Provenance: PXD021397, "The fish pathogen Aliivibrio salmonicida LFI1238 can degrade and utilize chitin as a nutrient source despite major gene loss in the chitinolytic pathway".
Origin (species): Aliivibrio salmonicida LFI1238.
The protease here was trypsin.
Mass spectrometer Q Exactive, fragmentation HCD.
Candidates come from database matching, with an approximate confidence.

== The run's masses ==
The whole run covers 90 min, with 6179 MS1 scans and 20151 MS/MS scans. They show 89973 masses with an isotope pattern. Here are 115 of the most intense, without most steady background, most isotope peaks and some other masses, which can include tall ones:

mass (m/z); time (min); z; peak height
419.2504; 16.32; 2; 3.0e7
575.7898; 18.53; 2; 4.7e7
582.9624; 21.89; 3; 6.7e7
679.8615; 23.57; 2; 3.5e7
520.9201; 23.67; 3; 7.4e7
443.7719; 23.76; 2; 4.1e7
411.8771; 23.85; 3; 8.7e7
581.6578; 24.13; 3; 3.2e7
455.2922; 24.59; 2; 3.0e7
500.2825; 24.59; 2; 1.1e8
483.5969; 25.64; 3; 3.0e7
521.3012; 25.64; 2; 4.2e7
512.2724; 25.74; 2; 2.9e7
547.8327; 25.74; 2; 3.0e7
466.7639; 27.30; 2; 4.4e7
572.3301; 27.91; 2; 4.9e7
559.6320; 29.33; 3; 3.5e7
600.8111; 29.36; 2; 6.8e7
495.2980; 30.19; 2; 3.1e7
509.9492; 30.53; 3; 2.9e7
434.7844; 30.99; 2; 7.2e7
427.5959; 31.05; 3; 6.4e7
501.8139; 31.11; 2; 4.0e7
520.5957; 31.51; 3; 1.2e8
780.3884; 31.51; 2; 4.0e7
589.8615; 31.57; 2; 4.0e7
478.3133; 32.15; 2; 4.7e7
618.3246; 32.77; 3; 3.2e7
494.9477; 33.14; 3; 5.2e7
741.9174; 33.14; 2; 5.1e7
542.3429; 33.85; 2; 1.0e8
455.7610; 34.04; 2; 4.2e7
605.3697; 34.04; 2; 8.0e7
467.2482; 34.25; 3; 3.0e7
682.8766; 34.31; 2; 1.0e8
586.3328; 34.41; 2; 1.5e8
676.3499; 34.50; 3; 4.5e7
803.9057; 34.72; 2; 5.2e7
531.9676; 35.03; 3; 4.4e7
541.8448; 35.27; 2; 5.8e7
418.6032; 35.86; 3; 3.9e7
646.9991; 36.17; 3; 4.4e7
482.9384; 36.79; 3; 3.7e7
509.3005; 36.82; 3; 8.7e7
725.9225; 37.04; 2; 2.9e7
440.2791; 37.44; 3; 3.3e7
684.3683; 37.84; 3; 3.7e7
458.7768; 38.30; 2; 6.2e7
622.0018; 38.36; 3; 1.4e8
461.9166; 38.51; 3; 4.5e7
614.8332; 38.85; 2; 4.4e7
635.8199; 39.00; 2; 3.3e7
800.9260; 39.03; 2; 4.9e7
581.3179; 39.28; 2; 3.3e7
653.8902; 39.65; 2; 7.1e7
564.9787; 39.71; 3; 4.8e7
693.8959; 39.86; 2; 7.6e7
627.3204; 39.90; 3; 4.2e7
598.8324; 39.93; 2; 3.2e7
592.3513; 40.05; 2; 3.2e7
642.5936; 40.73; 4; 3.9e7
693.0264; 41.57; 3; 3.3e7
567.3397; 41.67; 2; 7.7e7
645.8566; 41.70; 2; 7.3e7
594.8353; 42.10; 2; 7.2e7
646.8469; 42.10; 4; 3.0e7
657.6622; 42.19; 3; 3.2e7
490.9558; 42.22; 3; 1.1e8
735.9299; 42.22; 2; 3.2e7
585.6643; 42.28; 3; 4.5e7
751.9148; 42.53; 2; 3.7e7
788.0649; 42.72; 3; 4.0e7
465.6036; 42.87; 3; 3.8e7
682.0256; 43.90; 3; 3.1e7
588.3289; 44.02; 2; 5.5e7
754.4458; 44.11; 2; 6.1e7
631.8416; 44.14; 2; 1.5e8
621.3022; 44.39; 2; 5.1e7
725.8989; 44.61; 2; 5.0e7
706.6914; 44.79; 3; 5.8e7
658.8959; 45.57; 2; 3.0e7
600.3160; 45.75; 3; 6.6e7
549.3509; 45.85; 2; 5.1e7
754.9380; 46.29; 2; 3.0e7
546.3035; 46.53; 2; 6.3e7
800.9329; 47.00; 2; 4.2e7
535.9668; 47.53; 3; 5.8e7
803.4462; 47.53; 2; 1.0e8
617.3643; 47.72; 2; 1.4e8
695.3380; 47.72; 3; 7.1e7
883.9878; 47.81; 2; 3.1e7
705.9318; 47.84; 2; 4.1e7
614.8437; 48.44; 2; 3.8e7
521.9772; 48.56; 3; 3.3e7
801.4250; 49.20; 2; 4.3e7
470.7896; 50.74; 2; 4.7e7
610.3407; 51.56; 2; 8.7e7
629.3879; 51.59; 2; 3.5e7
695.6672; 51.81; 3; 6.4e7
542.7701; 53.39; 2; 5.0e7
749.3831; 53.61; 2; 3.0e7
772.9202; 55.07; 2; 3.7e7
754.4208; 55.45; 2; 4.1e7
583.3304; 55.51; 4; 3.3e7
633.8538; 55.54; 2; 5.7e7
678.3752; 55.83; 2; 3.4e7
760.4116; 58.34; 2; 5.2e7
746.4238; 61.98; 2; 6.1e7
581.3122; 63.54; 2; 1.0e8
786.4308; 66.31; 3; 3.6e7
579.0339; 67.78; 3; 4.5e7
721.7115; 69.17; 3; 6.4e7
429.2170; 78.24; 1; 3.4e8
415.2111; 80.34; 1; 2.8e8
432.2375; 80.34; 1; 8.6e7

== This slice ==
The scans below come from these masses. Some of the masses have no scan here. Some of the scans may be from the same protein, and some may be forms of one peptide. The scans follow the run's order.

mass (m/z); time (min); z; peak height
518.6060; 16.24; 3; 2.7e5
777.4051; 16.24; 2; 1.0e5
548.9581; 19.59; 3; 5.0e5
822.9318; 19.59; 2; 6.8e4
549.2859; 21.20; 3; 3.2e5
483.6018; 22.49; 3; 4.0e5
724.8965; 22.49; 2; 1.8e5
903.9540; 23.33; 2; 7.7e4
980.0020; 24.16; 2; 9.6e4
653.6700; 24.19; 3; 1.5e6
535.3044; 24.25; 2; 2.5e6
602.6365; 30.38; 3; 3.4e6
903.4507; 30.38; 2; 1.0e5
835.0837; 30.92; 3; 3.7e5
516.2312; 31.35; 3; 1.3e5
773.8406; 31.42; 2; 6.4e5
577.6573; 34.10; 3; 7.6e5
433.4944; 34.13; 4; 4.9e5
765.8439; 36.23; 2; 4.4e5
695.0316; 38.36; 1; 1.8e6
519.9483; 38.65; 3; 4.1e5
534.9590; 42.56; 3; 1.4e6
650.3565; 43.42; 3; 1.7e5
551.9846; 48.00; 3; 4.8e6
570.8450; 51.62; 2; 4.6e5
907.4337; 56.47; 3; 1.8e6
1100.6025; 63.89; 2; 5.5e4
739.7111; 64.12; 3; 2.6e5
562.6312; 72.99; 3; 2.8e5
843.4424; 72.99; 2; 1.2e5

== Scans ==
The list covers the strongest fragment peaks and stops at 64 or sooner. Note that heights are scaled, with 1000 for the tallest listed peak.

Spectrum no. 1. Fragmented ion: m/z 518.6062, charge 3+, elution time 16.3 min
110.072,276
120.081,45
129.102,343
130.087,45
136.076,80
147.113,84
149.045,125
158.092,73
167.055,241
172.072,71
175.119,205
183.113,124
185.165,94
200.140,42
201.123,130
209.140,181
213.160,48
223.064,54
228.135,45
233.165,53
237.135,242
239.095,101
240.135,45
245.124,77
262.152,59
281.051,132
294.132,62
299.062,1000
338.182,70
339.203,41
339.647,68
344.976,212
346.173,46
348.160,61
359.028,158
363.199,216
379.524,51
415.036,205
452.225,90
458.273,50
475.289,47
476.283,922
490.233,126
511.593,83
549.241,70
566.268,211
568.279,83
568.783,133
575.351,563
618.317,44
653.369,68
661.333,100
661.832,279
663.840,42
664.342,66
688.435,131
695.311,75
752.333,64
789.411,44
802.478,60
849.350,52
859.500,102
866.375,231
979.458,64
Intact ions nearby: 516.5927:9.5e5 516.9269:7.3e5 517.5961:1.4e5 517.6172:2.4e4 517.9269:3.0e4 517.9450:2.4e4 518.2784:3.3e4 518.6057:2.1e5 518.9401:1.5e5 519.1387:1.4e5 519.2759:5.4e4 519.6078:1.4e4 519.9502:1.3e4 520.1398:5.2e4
Fragment annotation: 175.119 y1 +R, 262.152 y2 +S, 363.199 y3 +T, 476.283 y4 +I, 575.351 y5 +V, 688.435 y6 +L, 802.478 y7 +N, 859.500 y8 +G, 237.135 b2 +HV, 338.182 b3 +T, 452.225 b4 +N, 566.268 b5 +N, 695.311 b6 +E, 348.160 b6^2+, 752.333 b7 +G, 866.375 b8 +N, 979.458 b9 +L, 490.233 b9^2+, 158.092 y1-NH3, 245.124 y2-NH3, 346.173 y3-NH3, 458.273 y4-H2O, 549.241 b5-NH3, 339.647 b6-NH3^2+, 849.350 b8-NH3, 209.140 a2, 172.072 internal GN, 183.113 internal VT-H2O, 185.165 internal LV-CO, 200.140 internal NL-CO, 201.123 internal VT, 213.160 internal LV, 228.135 internal NL, 110.072 immonium H
Best hit: HVTNNEGNLVITSR, secure, 99%

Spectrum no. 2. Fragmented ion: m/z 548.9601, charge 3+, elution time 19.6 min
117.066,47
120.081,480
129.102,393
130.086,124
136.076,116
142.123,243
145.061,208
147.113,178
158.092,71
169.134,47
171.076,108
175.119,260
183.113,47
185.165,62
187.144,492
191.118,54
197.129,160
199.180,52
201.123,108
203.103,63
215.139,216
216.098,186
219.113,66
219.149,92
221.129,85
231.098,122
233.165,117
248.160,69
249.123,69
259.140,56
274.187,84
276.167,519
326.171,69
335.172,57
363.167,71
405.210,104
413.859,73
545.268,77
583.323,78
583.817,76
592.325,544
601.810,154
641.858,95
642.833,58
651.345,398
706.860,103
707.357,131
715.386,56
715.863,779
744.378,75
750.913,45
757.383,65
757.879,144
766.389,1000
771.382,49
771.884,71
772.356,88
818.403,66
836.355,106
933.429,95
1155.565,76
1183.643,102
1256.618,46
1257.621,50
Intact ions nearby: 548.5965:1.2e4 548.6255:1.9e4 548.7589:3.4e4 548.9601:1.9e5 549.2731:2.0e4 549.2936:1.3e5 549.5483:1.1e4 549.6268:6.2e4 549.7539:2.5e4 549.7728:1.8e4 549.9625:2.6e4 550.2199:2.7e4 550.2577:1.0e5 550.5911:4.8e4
Fragment annotation: 175.119 y1 +R, 276.167 y2 +T, 405.210 y3 +E, 818.403 y7, 933.429 y8 +D, 545.268 y9^2+ +R, 601.810 y10^2+ +L, 651.345 y11^2+ +V, 715.863 y12^2+ +E, 766.389 y13^2+ +T, 215.139 b2 +IT, 158.092 y1-NH3, 259.140 y2-NH3, 642.833 y11-NH3^2+, 706.860 y12-H2O^2+, 707.357 y12-NH3^2+, 757.383 y13-H2O^2+, 757.879 y13-NH3^2+, 197.129 b2-H2O, 326.171 b3-H2O, 187.144 a2, 203.103 internal TE-CO, 231.098 internal TE
Best hit: ITEVLRDENGIETR, probable, 90%

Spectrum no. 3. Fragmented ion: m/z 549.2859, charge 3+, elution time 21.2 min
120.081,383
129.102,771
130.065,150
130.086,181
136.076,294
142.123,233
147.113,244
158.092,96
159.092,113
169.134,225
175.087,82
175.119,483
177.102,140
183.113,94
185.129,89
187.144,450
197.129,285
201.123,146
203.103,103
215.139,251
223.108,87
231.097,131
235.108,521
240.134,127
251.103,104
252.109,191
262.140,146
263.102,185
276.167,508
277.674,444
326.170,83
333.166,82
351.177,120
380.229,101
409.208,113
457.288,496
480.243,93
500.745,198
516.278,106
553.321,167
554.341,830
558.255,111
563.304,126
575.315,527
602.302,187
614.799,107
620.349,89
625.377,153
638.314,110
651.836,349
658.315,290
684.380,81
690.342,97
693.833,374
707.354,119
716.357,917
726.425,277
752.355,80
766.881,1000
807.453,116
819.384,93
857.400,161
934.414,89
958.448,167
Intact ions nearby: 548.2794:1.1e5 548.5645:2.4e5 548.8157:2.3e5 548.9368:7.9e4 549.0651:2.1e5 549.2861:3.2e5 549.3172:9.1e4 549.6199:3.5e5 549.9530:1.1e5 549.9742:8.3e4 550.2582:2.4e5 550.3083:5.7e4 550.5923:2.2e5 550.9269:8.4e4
Against scan 2, the neutral mass is about 0.98 Da heavier. The peaks in common include scan 2's b2, y1 and y2. Moved by the same mass, divided by the ion's charge: that scan's y7 to 819.384, y8 to 934.414, y10^2+ to 602.302, y11^2+ to 651.836, y12^2+ to 716.357.
Fragment annotation: 175.119 y1 +R, 276.167 y2 +T, 575.315 y5 +GIE, 690.342 y6 +N[+0.9840], 819.384 y7 +E, 934.414 y8 +D, 602.302 y10^2+ +LR, 651.836 y11^2+ +V, 716.357 y12^2+ +E, 766.881 y13^2+ +T, 215.139 b2 +IT, 158.092 y1-NH3, 707.354 y12-H2O^2+, 197.129 b2-H2O, 326.170 b3-H2O, 187.144 a2
Best hit: ITEVLRDEN[+0.9840]GIETR, secure, 99%

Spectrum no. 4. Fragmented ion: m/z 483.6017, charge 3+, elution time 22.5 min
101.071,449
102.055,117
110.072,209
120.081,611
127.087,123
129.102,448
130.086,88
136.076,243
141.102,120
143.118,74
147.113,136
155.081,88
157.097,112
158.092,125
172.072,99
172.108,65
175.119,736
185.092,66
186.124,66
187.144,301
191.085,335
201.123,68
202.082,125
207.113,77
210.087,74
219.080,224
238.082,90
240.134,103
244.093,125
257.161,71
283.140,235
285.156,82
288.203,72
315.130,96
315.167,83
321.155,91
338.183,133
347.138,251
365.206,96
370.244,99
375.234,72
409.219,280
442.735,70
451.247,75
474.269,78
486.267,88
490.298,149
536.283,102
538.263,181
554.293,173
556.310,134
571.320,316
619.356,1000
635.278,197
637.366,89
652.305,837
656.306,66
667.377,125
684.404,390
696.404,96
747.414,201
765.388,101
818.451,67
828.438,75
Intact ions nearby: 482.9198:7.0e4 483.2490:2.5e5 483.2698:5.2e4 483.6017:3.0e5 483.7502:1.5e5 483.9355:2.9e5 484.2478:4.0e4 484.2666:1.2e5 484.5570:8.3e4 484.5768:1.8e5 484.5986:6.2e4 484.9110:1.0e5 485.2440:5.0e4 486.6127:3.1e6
Fragment annotation: 175.119 y1 +R, 338.183 y2 +Y, 409.219 y3 +A, 538.263 y4 +E, 652.305 y5 +N, 765.388 y6 +L, 257.161 b2 +KQ, 370.244 b3 +I, 571.320 b5 +SN, 684.404 b6 +L, 556.310 b10^2+, 158.092 y1-NH3, 321.155 y2-NH3, 635.278 y5-NH3, 240.134 b2-NH3, 120.081 b2-H2O^2+, 554.293 b5-NH3, 667.377 b6-NH3, 201.123 internal IS, 202.082 internal SN, 244.093 internal NE, 315.130 internal NEA, 315.167 internal ISN, 101.071 immonium Q, 102.055 immonium E, 136.076 immonium Y
Best hit: KQISNLLNEAYR, secure, 99%
Likely interfering peptide: M[+15.9949]AQPFSLR/2 at m/z 483.25, with 219.080 b2, 288.203 y2, 347.138 b3, 375.234 y3, 619.356 y5, 747.414 y6, 818.451 y7

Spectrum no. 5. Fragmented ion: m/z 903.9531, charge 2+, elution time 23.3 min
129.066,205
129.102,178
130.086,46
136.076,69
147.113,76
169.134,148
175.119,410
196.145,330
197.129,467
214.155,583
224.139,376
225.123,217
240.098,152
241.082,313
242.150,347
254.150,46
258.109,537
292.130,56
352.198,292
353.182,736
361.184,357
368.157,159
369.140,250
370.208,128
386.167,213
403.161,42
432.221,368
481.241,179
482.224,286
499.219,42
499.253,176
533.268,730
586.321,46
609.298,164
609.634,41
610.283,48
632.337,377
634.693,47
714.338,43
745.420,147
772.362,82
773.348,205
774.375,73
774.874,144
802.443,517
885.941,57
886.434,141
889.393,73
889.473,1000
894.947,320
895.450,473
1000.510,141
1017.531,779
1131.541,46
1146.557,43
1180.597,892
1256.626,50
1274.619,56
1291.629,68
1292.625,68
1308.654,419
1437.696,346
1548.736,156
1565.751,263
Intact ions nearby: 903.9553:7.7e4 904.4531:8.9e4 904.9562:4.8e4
Fragment annotation: 175.119 y1 +R, 361.184 y3 +GE, 432.221 y4 +A, 533.268 y5 +T, 632.337 y6 +V, 745.420 y7 +L, 802.443 y8 +G, 889.473 y9 +S, 1017.531 y10 +Q, 1180.597 y11 +Y, 1308.654 y12 +Q, 1437.696 y13 +E, 1565.751 y14 +Q, 242.150 b2 +QI, 370.208 b3 +Q, 499.253 b4 +E, 1000.510 y10-NH3, 1291.629 y12-NH3, 1548.736 y14-NH3, 774.375 y14-H2O^2+, 774.874 y14-NH3^2+, 224.139 b2-H2O, 225.123 b2-NH3, 352.198 b3-H2O, 353.182 b3-NH3, 481.241 b4-H2O, 482.224 b4-NH3, 609.298 b5-H2O, 610.283 b5-NH3, 772.362 b6-H2O, 773.348 b6-NH3, 1256.626 b11-H2O, 214.155 a2, 894.947 p-H2O^2+, 129.066 internal AG, 240.098 internal QE-H2O, 258.109 internal QE, 292.130 internal QY, 368.157 internal QEQ-H2O, 386.167 internal QEQ, 136.076 immonium Y, 895.450 p-H2O^2+ iso1, 1292.625 y12-NH3 iso1
Best hit: QIQEQYQSGLVTAGER, secure, 99%

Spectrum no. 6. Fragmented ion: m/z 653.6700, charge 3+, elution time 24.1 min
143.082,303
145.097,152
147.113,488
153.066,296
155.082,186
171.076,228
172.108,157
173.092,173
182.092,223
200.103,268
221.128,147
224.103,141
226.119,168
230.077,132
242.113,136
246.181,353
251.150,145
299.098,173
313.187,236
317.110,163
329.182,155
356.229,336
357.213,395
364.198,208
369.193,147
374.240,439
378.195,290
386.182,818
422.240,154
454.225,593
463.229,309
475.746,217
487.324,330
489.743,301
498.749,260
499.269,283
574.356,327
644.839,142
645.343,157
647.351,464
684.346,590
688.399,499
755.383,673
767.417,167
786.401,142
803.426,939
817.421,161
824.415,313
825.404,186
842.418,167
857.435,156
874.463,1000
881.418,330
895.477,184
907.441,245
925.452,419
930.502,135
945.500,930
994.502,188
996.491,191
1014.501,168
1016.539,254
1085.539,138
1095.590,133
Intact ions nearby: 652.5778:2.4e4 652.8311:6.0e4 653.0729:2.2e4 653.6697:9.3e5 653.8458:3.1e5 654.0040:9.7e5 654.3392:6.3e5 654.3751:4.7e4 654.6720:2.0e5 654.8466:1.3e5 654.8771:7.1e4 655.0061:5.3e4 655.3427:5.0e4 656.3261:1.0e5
Fragment annotation: 147.113 y1 +K, 246.181 y2 +V, 374.240 y3 +Q, 487.324 y4 +I, 574.356 y5 +S, 688.399 y6 +N, 803.426 y7 +D, 874.463 y8 +A, 945.500 y9 +A, 1016.539 y10 +A, 386.182 b3 +TFH, 499.269 b4 +I, 684.346 b7 +GGA, 755.383 b8 +A, 378.195 b8^2+, 842.418 b9 +S, 1014.501 b11 +TA, 1085.539 b12 +A, 356.229 y3-H2O, 357.213 y3-NH3, 786.401 y7-NH3, 857.435 y8-NH3, 369.193 b8-H2O^2+, 925.452 b10-H2O, 463.229 b10-H2O^2+, 996.491 b11-H2O, 498.749 b11-H2O^2+, 221.128 a2, 143.082 internal AA, 145.097 internal TA-CO, 155.082 internal TA-H2O, 173.092 internal TA, 230.077 internal DN, 251.150 internal HI, 299.098 internal DNS-H2O, 317.110 internal DNS, 329.182 internal SIQ
Best hit: TFHIGGAASTAAADNSIQVK, secure, 99%
Likely interfering peptide: QAILSM[+15.9949]PQFQK/2 at m/z 653.85, with 200.103 b2, 313.187 b3, 422.240 y3, 647.351 y5, 881.418 y7, 994.502 y8

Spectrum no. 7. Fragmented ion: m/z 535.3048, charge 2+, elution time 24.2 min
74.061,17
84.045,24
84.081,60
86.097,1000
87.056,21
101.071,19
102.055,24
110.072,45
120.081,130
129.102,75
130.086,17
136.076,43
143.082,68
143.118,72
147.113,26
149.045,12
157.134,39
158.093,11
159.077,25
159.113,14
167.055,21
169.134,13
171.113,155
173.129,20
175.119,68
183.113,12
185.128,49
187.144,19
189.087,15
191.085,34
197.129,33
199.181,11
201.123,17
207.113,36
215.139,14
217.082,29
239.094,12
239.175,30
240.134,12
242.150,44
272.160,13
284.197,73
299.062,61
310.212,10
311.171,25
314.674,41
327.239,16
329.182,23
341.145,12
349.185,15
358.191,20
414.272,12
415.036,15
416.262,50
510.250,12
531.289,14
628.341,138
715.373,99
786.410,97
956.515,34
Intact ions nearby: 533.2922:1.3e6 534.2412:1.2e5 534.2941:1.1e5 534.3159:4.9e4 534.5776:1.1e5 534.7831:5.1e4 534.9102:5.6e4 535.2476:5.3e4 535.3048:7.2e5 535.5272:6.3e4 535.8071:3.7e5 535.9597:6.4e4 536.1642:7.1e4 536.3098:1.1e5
Fragment annotation: 175.119 y1 +R, 416.262 y3 +QI, 531.289 y4 +D, 628.341 y5 +P, 314.674 y5^2+, 715.373 y6 +S, 358.191 y6^2+, 786.410 y7 +A, 956.515 y9 +GL, 171.113 b2 +IG, 284.197 b3 +L, 158.093 y1-NH3, 349.185 y6-H2O^2+, 143.118 a2, 157.134 internal LA-CO, 159.077 internal AS, 185.128 internal LA, 242.150 internal QI, 272.160 internal LAS, 329.182 internal GLAS, 341.145 internal PDQ, 84.045 immonium Q-NH3, 86.097 immonium L/I, 101.071 immonium Q
Best hit: IGLASPDQIR, secure, 99%

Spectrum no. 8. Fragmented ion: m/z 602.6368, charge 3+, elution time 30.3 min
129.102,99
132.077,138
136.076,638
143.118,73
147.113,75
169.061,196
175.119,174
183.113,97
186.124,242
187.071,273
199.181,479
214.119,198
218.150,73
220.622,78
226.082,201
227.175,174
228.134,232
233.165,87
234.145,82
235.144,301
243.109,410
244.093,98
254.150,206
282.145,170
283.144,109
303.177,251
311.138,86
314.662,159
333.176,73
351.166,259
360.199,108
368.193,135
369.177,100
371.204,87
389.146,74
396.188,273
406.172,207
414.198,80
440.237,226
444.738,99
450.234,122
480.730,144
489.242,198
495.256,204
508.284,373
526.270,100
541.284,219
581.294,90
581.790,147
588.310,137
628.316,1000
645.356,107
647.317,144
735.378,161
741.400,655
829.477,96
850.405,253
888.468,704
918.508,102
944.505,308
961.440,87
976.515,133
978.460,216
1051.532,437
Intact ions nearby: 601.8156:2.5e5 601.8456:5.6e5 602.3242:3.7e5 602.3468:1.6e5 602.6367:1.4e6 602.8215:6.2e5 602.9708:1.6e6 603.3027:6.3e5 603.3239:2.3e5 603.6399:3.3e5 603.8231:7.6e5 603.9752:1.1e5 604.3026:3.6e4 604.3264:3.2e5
Fragment annotation: 175.119 y1 +R, 303.177 y3 +GA, 440.237 y4 +H, 220.622 y4^2+, 541.284 y5 +T, 628.316 y6 +S, 314.662 y6^2+, 741.400 y7 +I, 371.204 y7^2+, 888.468 y8 +F, 444.738 y8^2+, 1051.532 y9 +Y, 526.270 y9^2+, 647.317 y11^2+ +NQ, 187.071 b2 +EG, 414.198 b4 +LN, 581.294 y10-H2O^2+, 581.790 y10-NH3^2+, 169.061 b2-H2O, 282.145 b3-H2O, 396.188 b4-H2O, 495.256 b5-H2O, 186.124 internal NV-CO, 214.119 internal NV, 228.134 internal LN, 243.109 internal NQ, 283.144 internal YF-CO, 311.138 internal YF, 406.172 internal NQY, 136.076 immonium Y
Best hit: EGLNVNQYFISTHGAR, secure, 99%

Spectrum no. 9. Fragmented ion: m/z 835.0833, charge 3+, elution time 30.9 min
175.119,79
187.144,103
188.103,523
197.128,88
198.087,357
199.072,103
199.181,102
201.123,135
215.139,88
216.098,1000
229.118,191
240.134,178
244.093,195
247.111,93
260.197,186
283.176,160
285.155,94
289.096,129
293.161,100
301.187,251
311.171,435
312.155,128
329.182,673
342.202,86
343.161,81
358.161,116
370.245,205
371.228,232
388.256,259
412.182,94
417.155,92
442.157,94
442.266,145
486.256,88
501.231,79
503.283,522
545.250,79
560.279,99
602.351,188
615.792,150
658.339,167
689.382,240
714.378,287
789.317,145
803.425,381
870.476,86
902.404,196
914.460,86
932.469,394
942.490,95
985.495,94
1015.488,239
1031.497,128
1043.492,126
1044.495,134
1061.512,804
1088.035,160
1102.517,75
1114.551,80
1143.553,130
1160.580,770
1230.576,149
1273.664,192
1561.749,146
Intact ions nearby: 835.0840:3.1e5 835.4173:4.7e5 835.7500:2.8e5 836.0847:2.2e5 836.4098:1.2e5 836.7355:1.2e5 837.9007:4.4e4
Fragment annotation: 260.197 y2 +IK, 388.256 y3 +Q, 503.283 y4 +D, 602.351 y5 +V, 689.382 y6 +S, 803.425 y7 +N, 932.469 y8 +E, 1061.512 y9 +E, 1160.580 y10 +V, 1273.664 y11 +I, 1561.749 y13 +C[+57.0215]Q, 1031.497 y17^2+, 1088.035 y18^2+ +L, 216.098 b2 +NT, 329.182 b3 +L, 442.266 b4 +L, 942.490 b8, 1102.517 b9 +C[+57.0215], 1230.576 b10 +Q, 615.792 b10^2+, 370.245 y3-H2O, 371.228 y3-NH3, 486.256 y4-NH3, 914.460 y8-H2O, 1043.492 y9-H2O, 1143.553 y10-NH3, 198.087 b2-H2O, 199.072 b2-NH3, 311.171 b3-H2O, 312.155 b3-NH3, 188.103 a2, 301.187 a3, 187.144 internal TL-CO, 197.128 internal TL-H2O, 201.123 internal LD-CO, 215.139 internal TL, 229.118 internal LD, 244.093 internal EN, 289.096 internal QC[+57.0215], 342.202 internal LLD, 343.161 internal VDQ, 358.161 internal LDE, 417.155 internal QC[+57.0215]Q, 501.231 internal DEKQ, 545.250 internal KQC[+57.0215]Q, 1044.495 y9-H2O iso1
Best hit: NTLLDEKQC[+57.0215]QIVEENSVDQIK, secure, 99%

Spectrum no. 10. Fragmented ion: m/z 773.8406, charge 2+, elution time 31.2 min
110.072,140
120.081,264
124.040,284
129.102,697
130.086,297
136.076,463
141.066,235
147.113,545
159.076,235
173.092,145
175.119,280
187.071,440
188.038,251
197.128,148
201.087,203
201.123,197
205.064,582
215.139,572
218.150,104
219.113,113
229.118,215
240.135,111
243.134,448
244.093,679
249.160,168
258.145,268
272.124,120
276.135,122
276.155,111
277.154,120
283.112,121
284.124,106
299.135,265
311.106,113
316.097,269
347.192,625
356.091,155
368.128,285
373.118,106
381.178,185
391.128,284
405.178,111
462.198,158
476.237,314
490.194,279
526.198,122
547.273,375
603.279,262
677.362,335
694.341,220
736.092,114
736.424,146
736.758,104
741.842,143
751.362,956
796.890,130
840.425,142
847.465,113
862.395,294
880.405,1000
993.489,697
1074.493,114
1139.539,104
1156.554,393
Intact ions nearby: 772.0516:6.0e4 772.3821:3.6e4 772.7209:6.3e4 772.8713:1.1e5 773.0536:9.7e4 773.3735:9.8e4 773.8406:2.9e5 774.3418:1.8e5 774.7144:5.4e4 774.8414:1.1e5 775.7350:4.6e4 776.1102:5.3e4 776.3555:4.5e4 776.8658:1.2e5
Fragment annotation: 147.113 y1 +K, 276.155 y2 +E, 347.192 y3 +A, 476.237 y4 +E, 547.273 y5 +A, 694.341 y6 +F, 751.362 y7 +G, 880.405 y8 +E, 993.489 y9 +L, 1156.554 y10 +Y, 187.071 b2 +GE, 244.093 b3 +G, 391.128 b4 +M[+15.9949], 129.102 y1-H2O, 130.086 y1-NH3, 258.145 y2-H2O, 862.395 y8-H2O, 373.118 b4-H2O, 490.194 b5-CH4SO, 603.279 b6-CH4SO, 159.076 a2, 741.842 p-CH4SO^2+, 173.092 internal AE-CO, 201.087 internal AE, 205.064 internal GM[+15.9949], 215.139 internal LE-CO, 219.113 internal FA, 243.134 internal LE, 249.160 internal YL-CO, 272.124 internal AEA, 276.135 internal GFA, 277.154 internal YL, 283.112 internal M[+15.9949]Y-CO, 311.106 internal M[+15.9949]Y, 368.128 internal GM[+15.9949]Y, 405.178 internal EGFA, 120.081 immonium F, 136.076 immonium Y
Best hit: GEGM[+15.9949]YLEGFAEAEK, secure, 99%

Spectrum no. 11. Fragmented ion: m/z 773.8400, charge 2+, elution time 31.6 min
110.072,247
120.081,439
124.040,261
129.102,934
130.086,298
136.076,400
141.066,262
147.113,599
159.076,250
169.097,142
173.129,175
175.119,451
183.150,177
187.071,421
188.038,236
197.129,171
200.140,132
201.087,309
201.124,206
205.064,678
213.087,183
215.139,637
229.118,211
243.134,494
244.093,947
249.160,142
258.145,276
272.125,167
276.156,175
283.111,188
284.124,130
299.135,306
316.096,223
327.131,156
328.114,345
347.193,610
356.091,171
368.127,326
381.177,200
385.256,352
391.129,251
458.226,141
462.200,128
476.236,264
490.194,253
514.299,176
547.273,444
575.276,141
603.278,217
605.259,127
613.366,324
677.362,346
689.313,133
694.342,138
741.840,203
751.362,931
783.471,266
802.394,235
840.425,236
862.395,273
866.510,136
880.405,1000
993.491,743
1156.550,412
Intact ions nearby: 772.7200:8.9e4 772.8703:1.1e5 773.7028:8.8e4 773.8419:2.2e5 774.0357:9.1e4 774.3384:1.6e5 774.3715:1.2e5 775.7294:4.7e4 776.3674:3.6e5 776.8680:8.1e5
Same precursor as scan 10 and at about the same time. Recurring here: scan 10's y3, y4, y5, y6, y7, y8, y9 and y10.
Fragment annotation: 147.113 y1 +K, 276.156 y2 +E, 347.193 y3 +A, 476.236 y4 +E, 547.273 y5 +A, 694.342 y6 +F, 751.362 y7 +G, 880.405 y8 +E, 993.491 y9 +L, 1156.550 y10 +Y, 187.071 b2 +GE, 244.093 b3 +G, 391.129 b4 +M[+15.9949], 129.102 y1-H2O, 130.086 y1-NH3, 258.145 y2-H2O, 458.226 y4-H2O, 862.395 y8-H2O, 327.131 b4-CH4SO, 490.194 b5-CH4SO, 603.278 b6-CH4SO, 159.076 a2, 741.840 p-CH4SO^2+, 201.087 internal AE, 205.064 internal GM[+15.9949], 215.139 internal LE-CO, 243.134 internal LE, 272.125 internal AEA, 368.127 internal GM[+15.9949]Y, 120.081 immonium F, 136.076 immonium Y
Best hit: GEGM[+15.9949]YLEGFAEAEK, secure, 99%

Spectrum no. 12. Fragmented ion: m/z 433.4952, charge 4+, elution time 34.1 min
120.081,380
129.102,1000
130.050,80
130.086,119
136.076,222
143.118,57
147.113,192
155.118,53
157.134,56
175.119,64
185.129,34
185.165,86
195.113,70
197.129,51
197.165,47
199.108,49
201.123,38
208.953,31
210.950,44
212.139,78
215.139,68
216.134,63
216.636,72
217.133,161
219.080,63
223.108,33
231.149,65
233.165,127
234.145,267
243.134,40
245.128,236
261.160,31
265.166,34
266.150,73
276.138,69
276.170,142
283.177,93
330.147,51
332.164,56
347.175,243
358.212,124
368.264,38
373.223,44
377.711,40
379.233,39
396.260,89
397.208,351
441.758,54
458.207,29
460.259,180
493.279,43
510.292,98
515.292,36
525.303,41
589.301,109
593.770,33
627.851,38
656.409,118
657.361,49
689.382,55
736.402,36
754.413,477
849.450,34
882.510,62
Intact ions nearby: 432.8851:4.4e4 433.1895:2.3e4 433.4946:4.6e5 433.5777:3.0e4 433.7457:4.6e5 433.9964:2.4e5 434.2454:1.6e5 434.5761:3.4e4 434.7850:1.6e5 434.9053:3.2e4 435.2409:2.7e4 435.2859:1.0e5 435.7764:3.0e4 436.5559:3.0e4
Fragment annotation: 147.113 y1 +K, 234.145 y2 +S, 397.208 y3 +Y, 199.108 y3^2+, 510.292 y4 +I, 657.361 y5 +F, 754.413 y6 +P, 377.711 y6^2+, 882.510 y7 +K, 441.758 y7^2+, 515.292 y8^2+ +F, 276.138 b2 +KM[+15.9949], 347.175 b3 +A, 460.259 b4 +L, 589.301 b5 +E, 849.450 b7 +LF, 129.102 y1-H2O, 130.086 y1-NH3, 216.134 y2-H2O, 736.402 y6-H2O, 212.139 b2-CH4SO, 283.177 b3-CH4SO, 330.147 b3-NH3, 396.260 b4-CH4SO, 525.303 b5-CH4SO, 157.134 internal AL-CO, 185.129 internal AL, 215.139 internal LE-CO, 217.133 internal PF-CO, 219.080 internal M[+15.9949]A, 233.165 internal LF-CO, 243.134 internal LE, 245.128 internal PF, 261.160 internal LF, 276.170 internal FK, 332.164 internal M[+15.9949]AL, 358.212 internal PFI, 373.223 internal FKP, 120.081 immonium F, 136.076 immonium Y
Best hit: KM[+15.9949]ALELFKPFIYSK, secure, 99%

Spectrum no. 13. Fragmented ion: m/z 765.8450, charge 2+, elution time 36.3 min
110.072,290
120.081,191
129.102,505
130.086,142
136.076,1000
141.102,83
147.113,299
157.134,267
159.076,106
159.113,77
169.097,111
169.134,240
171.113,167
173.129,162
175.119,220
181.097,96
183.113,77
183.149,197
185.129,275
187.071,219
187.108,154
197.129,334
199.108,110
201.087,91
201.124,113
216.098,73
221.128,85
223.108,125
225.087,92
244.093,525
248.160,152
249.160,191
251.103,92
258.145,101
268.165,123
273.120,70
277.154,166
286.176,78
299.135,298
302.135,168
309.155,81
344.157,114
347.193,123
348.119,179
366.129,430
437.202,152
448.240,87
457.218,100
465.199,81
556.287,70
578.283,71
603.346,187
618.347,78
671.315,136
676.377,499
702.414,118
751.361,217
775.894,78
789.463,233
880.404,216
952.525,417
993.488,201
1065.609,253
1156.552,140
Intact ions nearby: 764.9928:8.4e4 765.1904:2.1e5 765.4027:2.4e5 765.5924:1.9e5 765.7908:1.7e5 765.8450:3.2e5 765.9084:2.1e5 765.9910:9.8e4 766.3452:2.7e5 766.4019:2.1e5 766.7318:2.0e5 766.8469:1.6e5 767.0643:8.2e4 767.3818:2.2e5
Relative to scan 11, this peptide measures about 15.99 Da lighter. The peaks in common include scan 11's b2, b3, y1, y3, y7, y8, y9 and y10.
Fragment annotation: 147.113 y1 +K, 347.193 y3 +AE, 751.361 y7, 880.404 y8 +E, 993.488 y9 +L, 1156.552 y10 +Y, 187.071 b2 +GE, 244.093 b3 +G, 129.102 y1-H2O, 130.086 y1-NH3, 258.145 y2-H2O, 159.076 a2, 216.098 a3, 120.081 immonium F, 136.076 immonium Y
Best hit: GEGMYLEGFAEAEK, secure, 99%

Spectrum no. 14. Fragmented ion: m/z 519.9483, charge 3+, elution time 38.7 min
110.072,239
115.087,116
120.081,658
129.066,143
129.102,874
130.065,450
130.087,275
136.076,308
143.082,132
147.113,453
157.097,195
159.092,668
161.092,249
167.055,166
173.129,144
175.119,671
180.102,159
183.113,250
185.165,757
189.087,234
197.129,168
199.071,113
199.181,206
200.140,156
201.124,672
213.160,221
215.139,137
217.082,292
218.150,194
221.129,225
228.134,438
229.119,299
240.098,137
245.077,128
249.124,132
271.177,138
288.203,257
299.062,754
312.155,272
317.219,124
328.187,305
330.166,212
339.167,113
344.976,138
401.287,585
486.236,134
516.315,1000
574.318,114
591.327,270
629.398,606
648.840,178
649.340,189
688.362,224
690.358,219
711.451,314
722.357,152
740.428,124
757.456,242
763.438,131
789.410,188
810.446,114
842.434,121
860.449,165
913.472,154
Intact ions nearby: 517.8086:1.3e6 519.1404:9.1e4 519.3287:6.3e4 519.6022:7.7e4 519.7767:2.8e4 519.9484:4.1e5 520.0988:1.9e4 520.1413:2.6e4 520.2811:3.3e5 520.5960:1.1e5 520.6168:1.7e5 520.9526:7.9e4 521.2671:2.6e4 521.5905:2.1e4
Fragment annotation: 147.113 y1 +K, 218.150 y2 +A, 317.219 y3 +V, 574.318 y5 +EQ, 688.362 y6 +N, 789.410 y7 +T, 860.449 y8 +A, 213.160 b2 +VI, 328.187 b3 +D, 129.102 y1-H2O, 130.087 y1-NH3, 200.140 y2-H2O, 201.124 y2-NH3, 842.434 y8-H2O, 913.472 y9-H2O, 185.165 a2, 486.236 internal DIWA, 159.092 immonium W
Best hit: VIDIWAATNEQVAK, secure, 99%

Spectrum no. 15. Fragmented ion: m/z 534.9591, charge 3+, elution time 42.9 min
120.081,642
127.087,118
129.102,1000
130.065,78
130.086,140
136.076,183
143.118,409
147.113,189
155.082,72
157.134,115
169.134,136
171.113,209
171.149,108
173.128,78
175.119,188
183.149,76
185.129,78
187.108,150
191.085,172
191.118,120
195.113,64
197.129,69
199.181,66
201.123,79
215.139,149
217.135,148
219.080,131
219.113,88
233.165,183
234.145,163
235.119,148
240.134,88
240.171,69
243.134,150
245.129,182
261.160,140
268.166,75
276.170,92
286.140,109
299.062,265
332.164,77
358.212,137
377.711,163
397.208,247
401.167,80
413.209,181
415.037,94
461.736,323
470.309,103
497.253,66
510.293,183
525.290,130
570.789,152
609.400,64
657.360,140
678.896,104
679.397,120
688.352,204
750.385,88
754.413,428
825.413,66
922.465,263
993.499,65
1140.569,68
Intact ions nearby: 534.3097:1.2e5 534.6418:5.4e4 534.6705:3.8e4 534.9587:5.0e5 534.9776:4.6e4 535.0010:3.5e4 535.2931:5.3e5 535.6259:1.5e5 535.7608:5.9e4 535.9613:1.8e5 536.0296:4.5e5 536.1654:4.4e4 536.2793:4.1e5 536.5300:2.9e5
Compared with scan 12, the neutral mass is about 128.10 Da lighter. Recurring here: scan 12's y1, y2, y3, y4, y5, y6 and y6^2+. Moved by the same mass: that scan's b3 to 219.080 (b2 here), b4 to 332.164 (b3 here).
Fragment annotation: 147.113 y1 +K, 234.145 y2 +S, 397.208 y3 +Y, 510.293 y4 +I, 657.360 y5 +F, 754.413 y6 +P, 377.711 y6^2+, 219.080 b2 +M[+15.9949]A, 332.164 b3 +L, 129.102 y1-H2O, 130.086 y1-NH3, 155.082 b2-CH4SO, 268.166 b3-CH4SO, 191.085 a2, 358.212 internal PFI, 120.081 immonium F, 136.076 immonium Y
Best hit: M[+15.9949]ALELFKPFIYSK, secure, 99%

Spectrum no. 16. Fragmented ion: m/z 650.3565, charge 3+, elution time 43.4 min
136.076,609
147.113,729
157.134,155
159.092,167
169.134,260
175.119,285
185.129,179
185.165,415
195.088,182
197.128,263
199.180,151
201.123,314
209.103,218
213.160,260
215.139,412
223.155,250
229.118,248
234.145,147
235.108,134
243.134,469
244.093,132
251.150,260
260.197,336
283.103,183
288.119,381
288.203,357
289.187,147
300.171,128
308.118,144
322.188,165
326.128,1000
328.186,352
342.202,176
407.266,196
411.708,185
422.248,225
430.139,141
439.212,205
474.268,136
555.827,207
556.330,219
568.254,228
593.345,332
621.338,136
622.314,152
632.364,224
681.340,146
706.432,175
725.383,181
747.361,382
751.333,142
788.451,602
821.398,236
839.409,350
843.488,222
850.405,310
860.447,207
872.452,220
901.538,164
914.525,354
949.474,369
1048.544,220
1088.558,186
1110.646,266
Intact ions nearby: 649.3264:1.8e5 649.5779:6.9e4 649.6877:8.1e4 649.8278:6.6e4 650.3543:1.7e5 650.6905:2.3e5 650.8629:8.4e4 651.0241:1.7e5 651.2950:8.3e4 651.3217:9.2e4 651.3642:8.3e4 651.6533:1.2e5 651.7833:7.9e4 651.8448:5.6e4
Fragment annotation: 147.113 y1 +K, 260.197 y2 +L, 407.266 y3 +F, 593.345 y4 +W, 706.432 y5 +I, 843.488 y6 +H, 422.248 y6^2+, 914.525 y7 +A, 1110.646 y9 +PV, 555.827 y9^2+, 326.128 b3 +MGH, 439.212 b4 +I, 568.254 b5 +E, 681.340 b6 +L, 839.409 b8 +AS, 622.314 b12^2+, 308.118 b3-H2O, 821.398 b8-H2O, 1088.558 b11-H2O, 322.188 internal AHI, 159.092 immonium W, 556.330 y9^2+ iso1
Best hit: MGHIELASPVAHIWFLK, secure, 99%

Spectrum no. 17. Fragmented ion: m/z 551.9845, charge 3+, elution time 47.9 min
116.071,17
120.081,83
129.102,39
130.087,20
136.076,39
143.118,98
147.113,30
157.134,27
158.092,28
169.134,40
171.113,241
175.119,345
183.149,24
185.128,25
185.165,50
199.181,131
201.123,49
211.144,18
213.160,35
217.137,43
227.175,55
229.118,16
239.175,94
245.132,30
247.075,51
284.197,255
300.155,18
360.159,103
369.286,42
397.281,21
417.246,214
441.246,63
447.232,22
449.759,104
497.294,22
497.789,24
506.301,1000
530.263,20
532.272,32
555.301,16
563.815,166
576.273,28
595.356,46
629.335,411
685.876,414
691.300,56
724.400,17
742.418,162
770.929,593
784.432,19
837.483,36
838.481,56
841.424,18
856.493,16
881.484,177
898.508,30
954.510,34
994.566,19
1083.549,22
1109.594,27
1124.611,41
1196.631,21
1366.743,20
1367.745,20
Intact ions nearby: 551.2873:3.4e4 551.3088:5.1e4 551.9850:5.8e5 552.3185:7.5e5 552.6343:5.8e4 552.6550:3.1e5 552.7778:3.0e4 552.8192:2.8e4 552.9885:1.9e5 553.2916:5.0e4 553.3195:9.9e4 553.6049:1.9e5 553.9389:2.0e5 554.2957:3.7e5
Fragment annotation: 175.119 y1 +R, 417.246 y3 +IE, 532.272 y4 +D, 898.508 y7 +PLR, 449.759 y7^2+, 506.301 y8^2+ +I, 563.815 y9^2+ +D, 629.335 y10^2+ +M, 685.876 y11^2+ +L, 742.418 y12^2+ +L, 770.929 y13^2+ +G, 171.113 b2 +IG, 284.197 b3 +L, 397.281 b4 +L, 158.092 y1-NH3, 784.432 y6-NH3, 881.484 y7-NH3, 441.246 y7-NH3^2+, 994.566 y8-NH3, 497.294 y8-H2O^2+, 497.789 y8-NH3^2+, 1109.594 y9-NH3, 555.301 y9-NH3^2+, 143.118 a2, 369.286 a4, 183.149 internal IP-CO, 199.181 internal LL-CO, 201.123 internal DI-CO, 211.144 internal IP, 217.137 internal LM-CO, 227.175 internal LL, 229.118 internal DI, 245.132 internal LM, 247.075 internal MD, 360.159 internal LMD, 595.356 internal PLRDI, 724.400 internal PLRDIE
Best hit: IGLLMDIPLRDIER, secure, 99%

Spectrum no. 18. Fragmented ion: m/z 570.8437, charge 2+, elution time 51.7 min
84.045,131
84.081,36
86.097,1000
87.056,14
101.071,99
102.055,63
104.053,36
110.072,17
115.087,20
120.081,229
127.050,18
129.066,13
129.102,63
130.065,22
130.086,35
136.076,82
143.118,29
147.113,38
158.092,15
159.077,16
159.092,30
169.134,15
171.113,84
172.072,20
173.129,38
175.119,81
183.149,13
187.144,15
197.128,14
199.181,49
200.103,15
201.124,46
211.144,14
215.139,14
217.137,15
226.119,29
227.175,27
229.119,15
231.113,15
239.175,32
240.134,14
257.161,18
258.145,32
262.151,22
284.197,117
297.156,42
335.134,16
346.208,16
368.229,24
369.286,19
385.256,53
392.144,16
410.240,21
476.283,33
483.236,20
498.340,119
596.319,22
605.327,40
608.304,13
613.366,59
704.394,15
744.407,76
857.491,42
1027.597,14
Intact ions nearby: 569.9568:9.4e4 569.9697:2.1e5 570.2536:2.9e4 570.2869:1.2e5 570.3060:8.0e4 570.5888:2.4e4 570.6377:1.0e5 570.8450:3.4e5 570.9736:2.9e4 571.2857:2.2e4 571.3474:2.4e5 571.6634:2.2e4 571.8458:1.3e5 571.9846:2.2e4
Relative to scan 17, this peptide measures about 513.26 Da lighter. Recurring here: scan 17's b2, b3 and y1. Moved by the same mass: that scan's y7 to 385.256 (y3 here).
Fragment annotation: 175.119 y1 +R, 385.256 y3 +PL, 498.340 y4 +I, 613.366 y5 +D, 744.407 y6 +M, 857.491 y7 +L, 1027.597 y9 +GL, 171.113 b2 +IG, 284.197 b3 +L, 158.092 y1-NH3, 368.229 y3-NH3, 143.118 a2, 183.149 internal IP-CO, 199.181 internal LL-CO, 201.124 internal DI-CO, 211.144 internal IP, 227.175 internal LL, 229.119 internal DI, 86.097 immonium L/I, 104.053 immonium M
Best hit: IGLLMDIPLR, secure, 99%
Likely interfering peptide: WPQALVQFEDFAQK/3 at m/z 569.62, with 147.113 y1, 346.208 y3, 483.236 b4, 596.319 b5, 608.304 y5

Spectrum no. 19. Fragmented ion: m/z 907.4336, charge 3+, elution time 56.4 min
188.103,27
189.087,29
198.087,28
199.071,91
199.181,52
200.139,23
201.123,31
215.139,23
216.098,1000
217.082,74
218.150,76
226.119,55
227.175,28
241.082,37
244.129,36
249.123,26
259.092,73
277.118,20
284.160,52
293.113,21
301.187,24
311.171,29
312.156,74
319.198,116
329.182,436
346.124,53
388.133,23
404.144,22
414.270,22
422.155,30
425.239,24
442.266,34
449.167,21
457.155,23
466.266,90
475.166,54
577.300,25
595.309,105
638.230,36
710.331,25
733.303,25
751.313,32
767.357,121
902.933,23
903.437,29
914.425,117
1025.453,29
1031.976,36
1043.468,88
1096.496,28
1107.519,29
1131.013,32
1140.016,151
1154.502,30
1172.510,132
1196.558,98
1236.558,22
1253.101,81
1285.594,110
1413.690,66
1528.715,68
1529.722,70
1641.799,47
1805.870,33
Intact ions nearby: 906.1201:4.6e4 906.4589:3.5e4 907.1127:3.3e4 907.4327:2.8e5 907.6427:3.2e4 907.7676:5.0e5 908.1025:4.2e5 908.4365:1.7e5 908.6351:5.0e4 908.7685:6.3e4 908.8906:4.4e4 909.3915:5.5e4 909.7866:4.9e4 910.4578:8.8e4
Fragment annotation: 218.150 y2 +AK, 319.198 y3 +T, 466.266 y4 +F, 595.309 y5 +E, 710.331 y6 +D, 767.357 y7 +G, 914.425 y8 +F, 1043.468 y9 +E, 1172.510 y10 +E, 1285.594 y11 +L, 1413.690 y12 +K, 1528.715 y13 +D, 1641.799 y14 +L, 902.933 y15^2+ +Y, 1031.976 y17^2+ +EE, 1096.496 y18^2+ +E, 1140.016 y19^2+ +S, 1196.558 y20^2+ +L, 1253.101 y21^2+ +L, 216.098 b2 +SQ, 329.182 b3 +L, 442.266 b4 +L, 200.139 y2-H2O, 201.123 y2-NH3, 577.300 y5-H2O, 1025.453 y9-H2O, 1154.502 y10-H2O, 1131.013 y19-H2O^2+, 198.087 b2-H2O, 199.071 b2-NH3, 311.171 b3-H2O, 312.156 b3-NH3, 425.239 b4-NH3, 188.103 a2, 301.187 a3, 414.270 a4, 189.087 internal SE-CO, 199.181 internal LL-CO, 217.082 internal SE, 227.175 internal LL, 241.082 internal EE-H2O, 244.129 internal DK, 249.123 internal FT, 259.092 internal EE, 277.118 internal EF, 293.113 internal EY, 346.124 internal SEE, 388.133 internal EEE, 404.144 internal EEY-H2O, 422.155 internal EEY, 449.167 internal EFGD, 475.166 internal SEEE, 903.437 y15^2+ iso1, 1529.722 y13 iso1
Best hit: SQLLSEEEYLDKLEEFGDEFTAK, secure, 99%

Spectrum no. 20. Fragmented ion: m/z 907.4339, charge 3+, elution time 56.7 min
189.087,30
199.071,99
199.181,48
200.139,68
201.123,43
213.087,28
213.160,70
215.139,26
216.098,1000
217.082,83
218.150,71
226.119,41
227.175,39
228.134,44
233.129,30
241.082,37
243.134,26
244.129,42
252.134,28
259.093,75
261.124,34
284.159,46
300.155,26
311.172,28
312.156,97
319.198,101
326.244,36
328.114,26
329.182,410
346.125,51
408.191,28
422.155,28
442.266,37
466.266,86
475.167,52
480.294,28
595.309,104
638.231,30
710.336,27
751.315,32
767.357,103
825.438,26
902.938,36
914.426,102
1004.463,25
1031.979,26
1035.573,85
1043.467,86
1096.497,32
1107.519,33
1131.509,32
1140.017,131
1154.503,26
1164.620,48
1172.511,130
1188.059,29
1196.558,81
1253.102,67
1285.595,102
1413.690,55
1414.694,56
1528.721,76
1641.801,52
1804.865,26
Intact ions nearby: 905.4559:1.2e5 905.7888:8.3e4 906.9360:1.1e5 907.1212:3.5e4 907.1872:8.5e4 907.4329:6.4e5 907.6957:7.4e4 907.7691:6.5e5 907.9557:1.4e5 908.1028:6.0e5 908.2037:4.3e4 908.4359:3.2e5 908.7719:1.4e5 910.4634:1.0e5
Same precursor as scan 19 and at about the same time. Recurring here: that scan's y13, y14, y15^2+, y17^2+, y18^2+, y19^2+, y20^2+ and y21^2+.
Fragment annotation: 218.150 y2 +AK, 319.198 y3 +T, 466.266 y4 +F, 595.309 y5 +E, 710.336 y6 +D, 767.357 y7 +G, 914.426 y8 +F, 1043.467 y9 +E, 1172.511 y10 +E, 1285.595 y11 +L, 1413.690 y12 +K, 1528.721 y13 +D, 1641.801 y14 +L, 1804.865 y15 +Y, 902.938 y15^2+, 1031.979 y17^2+ +EE, 1096.497 y18^2+ +E, 1140.017 y19^2+ +S, 1196.558 y20^2+ +L, 1253.102 y21^2+ +L, 216.098 b2 +SQ, 329.182 b3 +L, 442.266 b4 +L, 200.139 y2-H2O, 201.123 y2-NH3, 1154.503 y10-H2O, 1131.509 y19-NH3^2+, 199.071 b2-NH3, 311.172 b3-H2O, 312.156 b3-NH3, 189.087 internal SE-CO, 199.181 internal LL-CO, 215.139 internal LE-CO, 217.082 internal SE, 227.175 internal LL, 241.082 internal EE-H2O, 243.134 internal LE, 244.129 internal DK, 259.093 internal EE, 328.114 internal SEE-H2O, 346.125 internal SEE, 422.155 internal EEY, 475.167 internal SEEE, 1414.694 y12 iso1
Best hit: SQLLSEEEYLDKLEEFGDEFTAK, secure, 99%

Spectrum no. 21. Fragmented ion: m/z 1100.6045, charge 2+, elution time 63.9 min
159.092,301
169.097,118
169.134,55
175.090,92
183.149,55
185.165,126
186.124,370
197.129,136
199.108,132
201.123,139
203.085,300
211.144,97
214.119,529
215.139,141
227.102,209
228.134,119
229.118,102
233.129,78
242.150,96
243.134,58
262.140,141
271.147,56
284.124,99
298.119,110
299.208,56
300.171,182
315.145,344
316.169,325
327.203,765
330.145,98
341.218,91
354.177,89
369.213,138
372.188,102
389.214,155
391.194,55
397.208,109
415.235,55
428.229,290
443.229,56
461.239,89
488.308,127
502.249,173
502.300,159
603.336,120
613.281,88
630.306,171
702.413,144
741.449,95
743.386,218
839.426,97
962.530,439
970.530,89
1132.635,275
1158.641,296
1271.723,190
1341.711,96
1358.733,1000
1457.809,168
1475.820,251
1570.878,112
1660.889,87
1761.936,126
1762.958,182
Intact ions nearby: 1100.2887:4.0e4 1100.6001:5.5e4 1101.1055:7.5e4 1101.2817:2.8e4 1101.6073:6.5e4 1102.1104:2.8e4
Fragment annotation: 389.214 y3 +NQK, 502.300 y4 +I, 702.413 y6 +SI, 962.530 y8 +PY, 1132.635 y10 +GL, 1358.733 y12 +PE, 1457.809 y13 +V, 1570.878 y14 +I, 203.085 b2 +AM, 316.169 b3 +L, 502.249 b4 +W, 630.306 b5 +Q, 743.386 b6 +I, 372.188 y3-NH3, 1341.711 y12-NH3, 613.281 b5-NH3, 175.090 a2, 284.124 internal PEG, 341.218 internal QIV, 397.208 internal PEGL, 428.229 internal LWQ, 461.239 internal LPYS, 159.092 immonium W
Best hit: AMLWQIVPEGLPYSIINQK, probable, 90%

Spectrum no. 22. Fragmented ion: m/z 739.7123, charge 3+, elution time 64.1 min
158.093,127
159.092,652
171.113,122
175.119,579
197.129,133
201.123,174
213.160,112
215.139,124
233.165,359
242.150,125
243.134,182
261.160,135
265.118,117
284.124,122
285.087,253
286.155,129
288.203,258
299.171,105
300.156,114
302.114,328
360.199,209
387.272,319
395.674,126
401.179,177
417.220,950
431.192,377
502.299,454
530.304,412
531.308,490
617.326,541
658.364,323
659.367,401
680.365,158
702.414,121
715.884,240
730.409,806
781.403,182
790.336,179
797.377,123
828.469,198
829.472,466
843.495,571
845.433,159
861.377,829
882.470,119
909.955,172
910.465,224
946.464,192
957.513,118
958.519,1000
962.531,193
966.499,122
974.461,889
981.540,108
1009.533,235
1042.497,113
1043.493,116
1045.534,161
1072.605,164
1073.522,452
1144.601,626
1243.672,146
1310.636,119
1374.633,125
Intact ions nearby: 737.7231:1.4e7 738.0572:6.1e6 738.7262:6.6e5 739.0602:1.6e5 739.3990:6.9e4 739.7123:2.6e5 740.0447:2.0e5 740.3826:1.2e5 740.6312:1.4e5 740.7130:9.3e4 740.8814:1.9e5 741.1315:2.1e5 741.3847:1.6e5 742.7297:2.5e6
Fragment annotation: 175.119 y1 +R, 288.203 y2 +I, 387.272 y3 +V, 502.299 y4 +D, 617.326 y5 +D, 730.409 y6 +L, 843.495 y7 +I, 958.519 y8 +D, 1144.601 y9 +W, 1243.672 y10 +V, 790.336 b6, 395.674 b6^2+, 861.377 b7 +A, 431.192 b7^2+, 974.461 b8 +I, 1073.522 b9 +V, 1374.633 b11 +WD, 158.093 y1-NH3, 797.377 b7-CH4SO, 910.465 b8-CH4SO, 1009.533 b9-CH4SO, 1310.636 b11-CH4SO, 946.464 a8, 1045.534 a9, 213.160 internal IV, 286.155 internal VW, 302.114 internal WD, 401.179 internal VWD, 159.092 immonium W
Best hit: M[+15.9949]VEREEAIVWDILDDVIR, secure, 99%

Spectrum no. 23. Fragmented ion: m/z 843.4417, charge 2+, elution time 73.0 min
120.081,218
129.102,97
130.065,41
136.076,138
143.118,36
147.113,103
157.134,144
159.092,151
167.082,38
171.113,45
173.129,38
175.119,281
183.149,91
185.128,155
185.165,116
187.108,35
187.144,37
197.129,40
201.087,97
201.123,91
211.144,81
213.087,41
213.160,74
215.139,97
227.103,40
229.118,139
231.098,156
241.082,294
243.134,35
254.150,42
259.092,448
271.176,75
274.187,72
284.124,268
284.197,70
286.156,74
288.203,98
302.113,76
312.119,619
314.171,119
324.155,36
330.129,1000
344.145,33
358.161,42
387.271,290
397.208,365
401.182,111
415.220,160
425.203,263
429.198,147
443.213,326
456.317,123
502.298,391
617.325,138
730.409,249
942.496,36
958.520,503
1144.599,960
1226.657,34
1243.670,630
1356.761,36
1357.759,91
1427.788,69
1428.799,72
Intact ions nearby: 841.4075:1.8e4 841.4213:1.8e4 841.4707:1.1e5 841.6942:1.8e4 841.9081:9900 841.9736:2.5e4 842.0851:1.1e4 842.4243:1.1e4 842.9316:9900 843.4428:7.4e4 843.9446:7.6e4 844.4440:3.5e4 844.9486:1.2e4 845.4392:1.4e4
Against scan 22, this peptide measures about 531.25 Da lighter. Shared peaks include that scan's y2, y3, y4, y5, y6, y8, y9 and y10. Shifted by that mass: scan 22's b6 to 259.092 (b2 here), b7 to 330.129 (b3 here), b8 to 443.213 (b4 here).
Fragment annotation: 175.119 y1 +R, 288.203 y2 +I, 387.271 y3 +V, 502.298 y4 +D, 617.325 y5 +D, 730.409 y6 +L, 958.520 y8 +DI, 1144.599 y9 +W, 1243.670 y10 +V, 1356.761 y11 +I, 1427.788 y12 +A, 259.092 b2 +EE, 330.129 b3 +A, 443.213 b4 +I, 271.176 y2-NH3, 241.082 b2-H2O, 312.119 b3-H2O, 425.203 b4-H2O, 231.098 a2, 415.220 a4, 157.134 internal AI-CO, 185.128 internal AI, 185.165 internal IV-CO, 201.087 internal EA, 201.123 internal DI-CO, 213.160 internal IV, 229.118 internal DI, 284.197 internal AIV, 286.156 internal VW, 302.113 internal WD, 314.171 internal EAI, 344.145 internal LDD, 401.182 internal VWD, 159.092 immonium W, 1428.799 y12 iso1
Best hit: EEAIVWDILDDVIR, secure, 99%

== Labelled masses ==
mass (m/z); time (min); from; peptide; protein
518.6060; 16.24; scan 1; HVTNNEGNLVITSR; rpoC
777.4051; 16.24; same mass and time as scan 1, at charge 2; HVTNNEGNLVITSR; rpoC
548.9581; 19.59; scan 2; ITEVLRDENGIETR; rpoC
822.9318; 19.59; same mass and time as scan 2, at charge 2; ITEVLRDENGIETR; rpoC
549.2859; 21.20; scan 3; ITEVLRDEN[+0.9840]GIETR; rpoC
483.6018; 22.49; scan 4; KQISNLLNEAYR; rpoC
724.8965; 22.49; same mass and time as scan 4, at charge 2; KQISNLLNEAYR; rpoC
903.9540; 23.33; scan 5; QIQEQYQSGLVTAGER; rpoC
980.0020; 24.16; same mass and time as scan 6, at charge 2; TFHIGGAASTAAADNSIQVK; rpoC
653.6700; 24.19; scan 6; TFHIGGAASTAAADNSIQVK; rpoC
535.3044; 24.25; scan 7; IGLASPDQIR; rpoC
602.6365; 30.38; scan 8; EGLNVNQYFISTHGAR; rpoC
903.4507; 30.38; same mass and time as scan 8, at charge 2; EGLNVNQYFISTHGAR; rpoC
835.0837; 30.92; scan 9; NTLLDEKQC[+57.0215]QIVEENSVDQIK; rpoC
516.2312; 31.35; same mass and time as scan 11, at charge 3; GEGM[+15.9949]YLEGFAEAEK; rpoC
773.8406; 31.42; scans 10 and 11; GEGM[+15.9949]YLEGFAEAEK; rpoC
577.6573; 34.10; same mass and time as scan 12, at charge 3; KM[+15.9949]ALELFKPFIYSK; rpoC
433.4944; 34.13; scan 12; KM[+15.9949]ALELFKPFIYSK; rpoC
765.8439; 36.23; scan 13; GEGMYLEGFAEAEK; rpoC
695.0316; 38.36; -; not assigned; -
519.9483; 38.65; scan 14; VIDIWAATNEQVAK; rpoC
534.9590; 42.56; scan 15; M[+15.9949]ALELFKPFIYSK; rpoC
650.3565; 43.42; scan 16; MGHIELASPVAHIWFLK; rpoC
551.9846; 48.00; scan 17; IGLLMDIPLRDIER; rpoC
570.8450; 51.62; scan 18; IGLLMDIPLR; rpoC
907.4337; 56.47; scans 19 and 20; SQLLSEEEYLDKLEEFGDEFTAK; rpoC
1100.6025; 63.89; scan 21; AMLWQIVPEGLPYSIINQK; rpoC
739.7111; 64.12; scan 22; M[+15.9949]VEREEAIVWDILDDVIR; rpoC
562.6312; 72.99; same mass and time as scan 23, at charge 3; EEAIVWDILDDVIR; rpoC
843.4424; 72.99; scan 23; EEAIVWDILDDVIR; rpoC

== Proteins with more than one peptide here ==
- Scans 1, 2, 3, 4, 5, 6, 7, 8, 9, 10, 11, 12, 13, 14, 15, 16, 17, 18, 19, 20, 21, 22 and 23: 19 peptides of DNA-directed RNA polymerase subunit beta' (rpoC, B6ENR2). These scans cover residues 22-31, 102-118, 124-137, 157-179, 371-384, 400-417, 522-535, 552-565, 577-595, 599-610, 663-678, 682-695, 765-780, 861-881, 934-953 and 965-978 of its 1401 residues.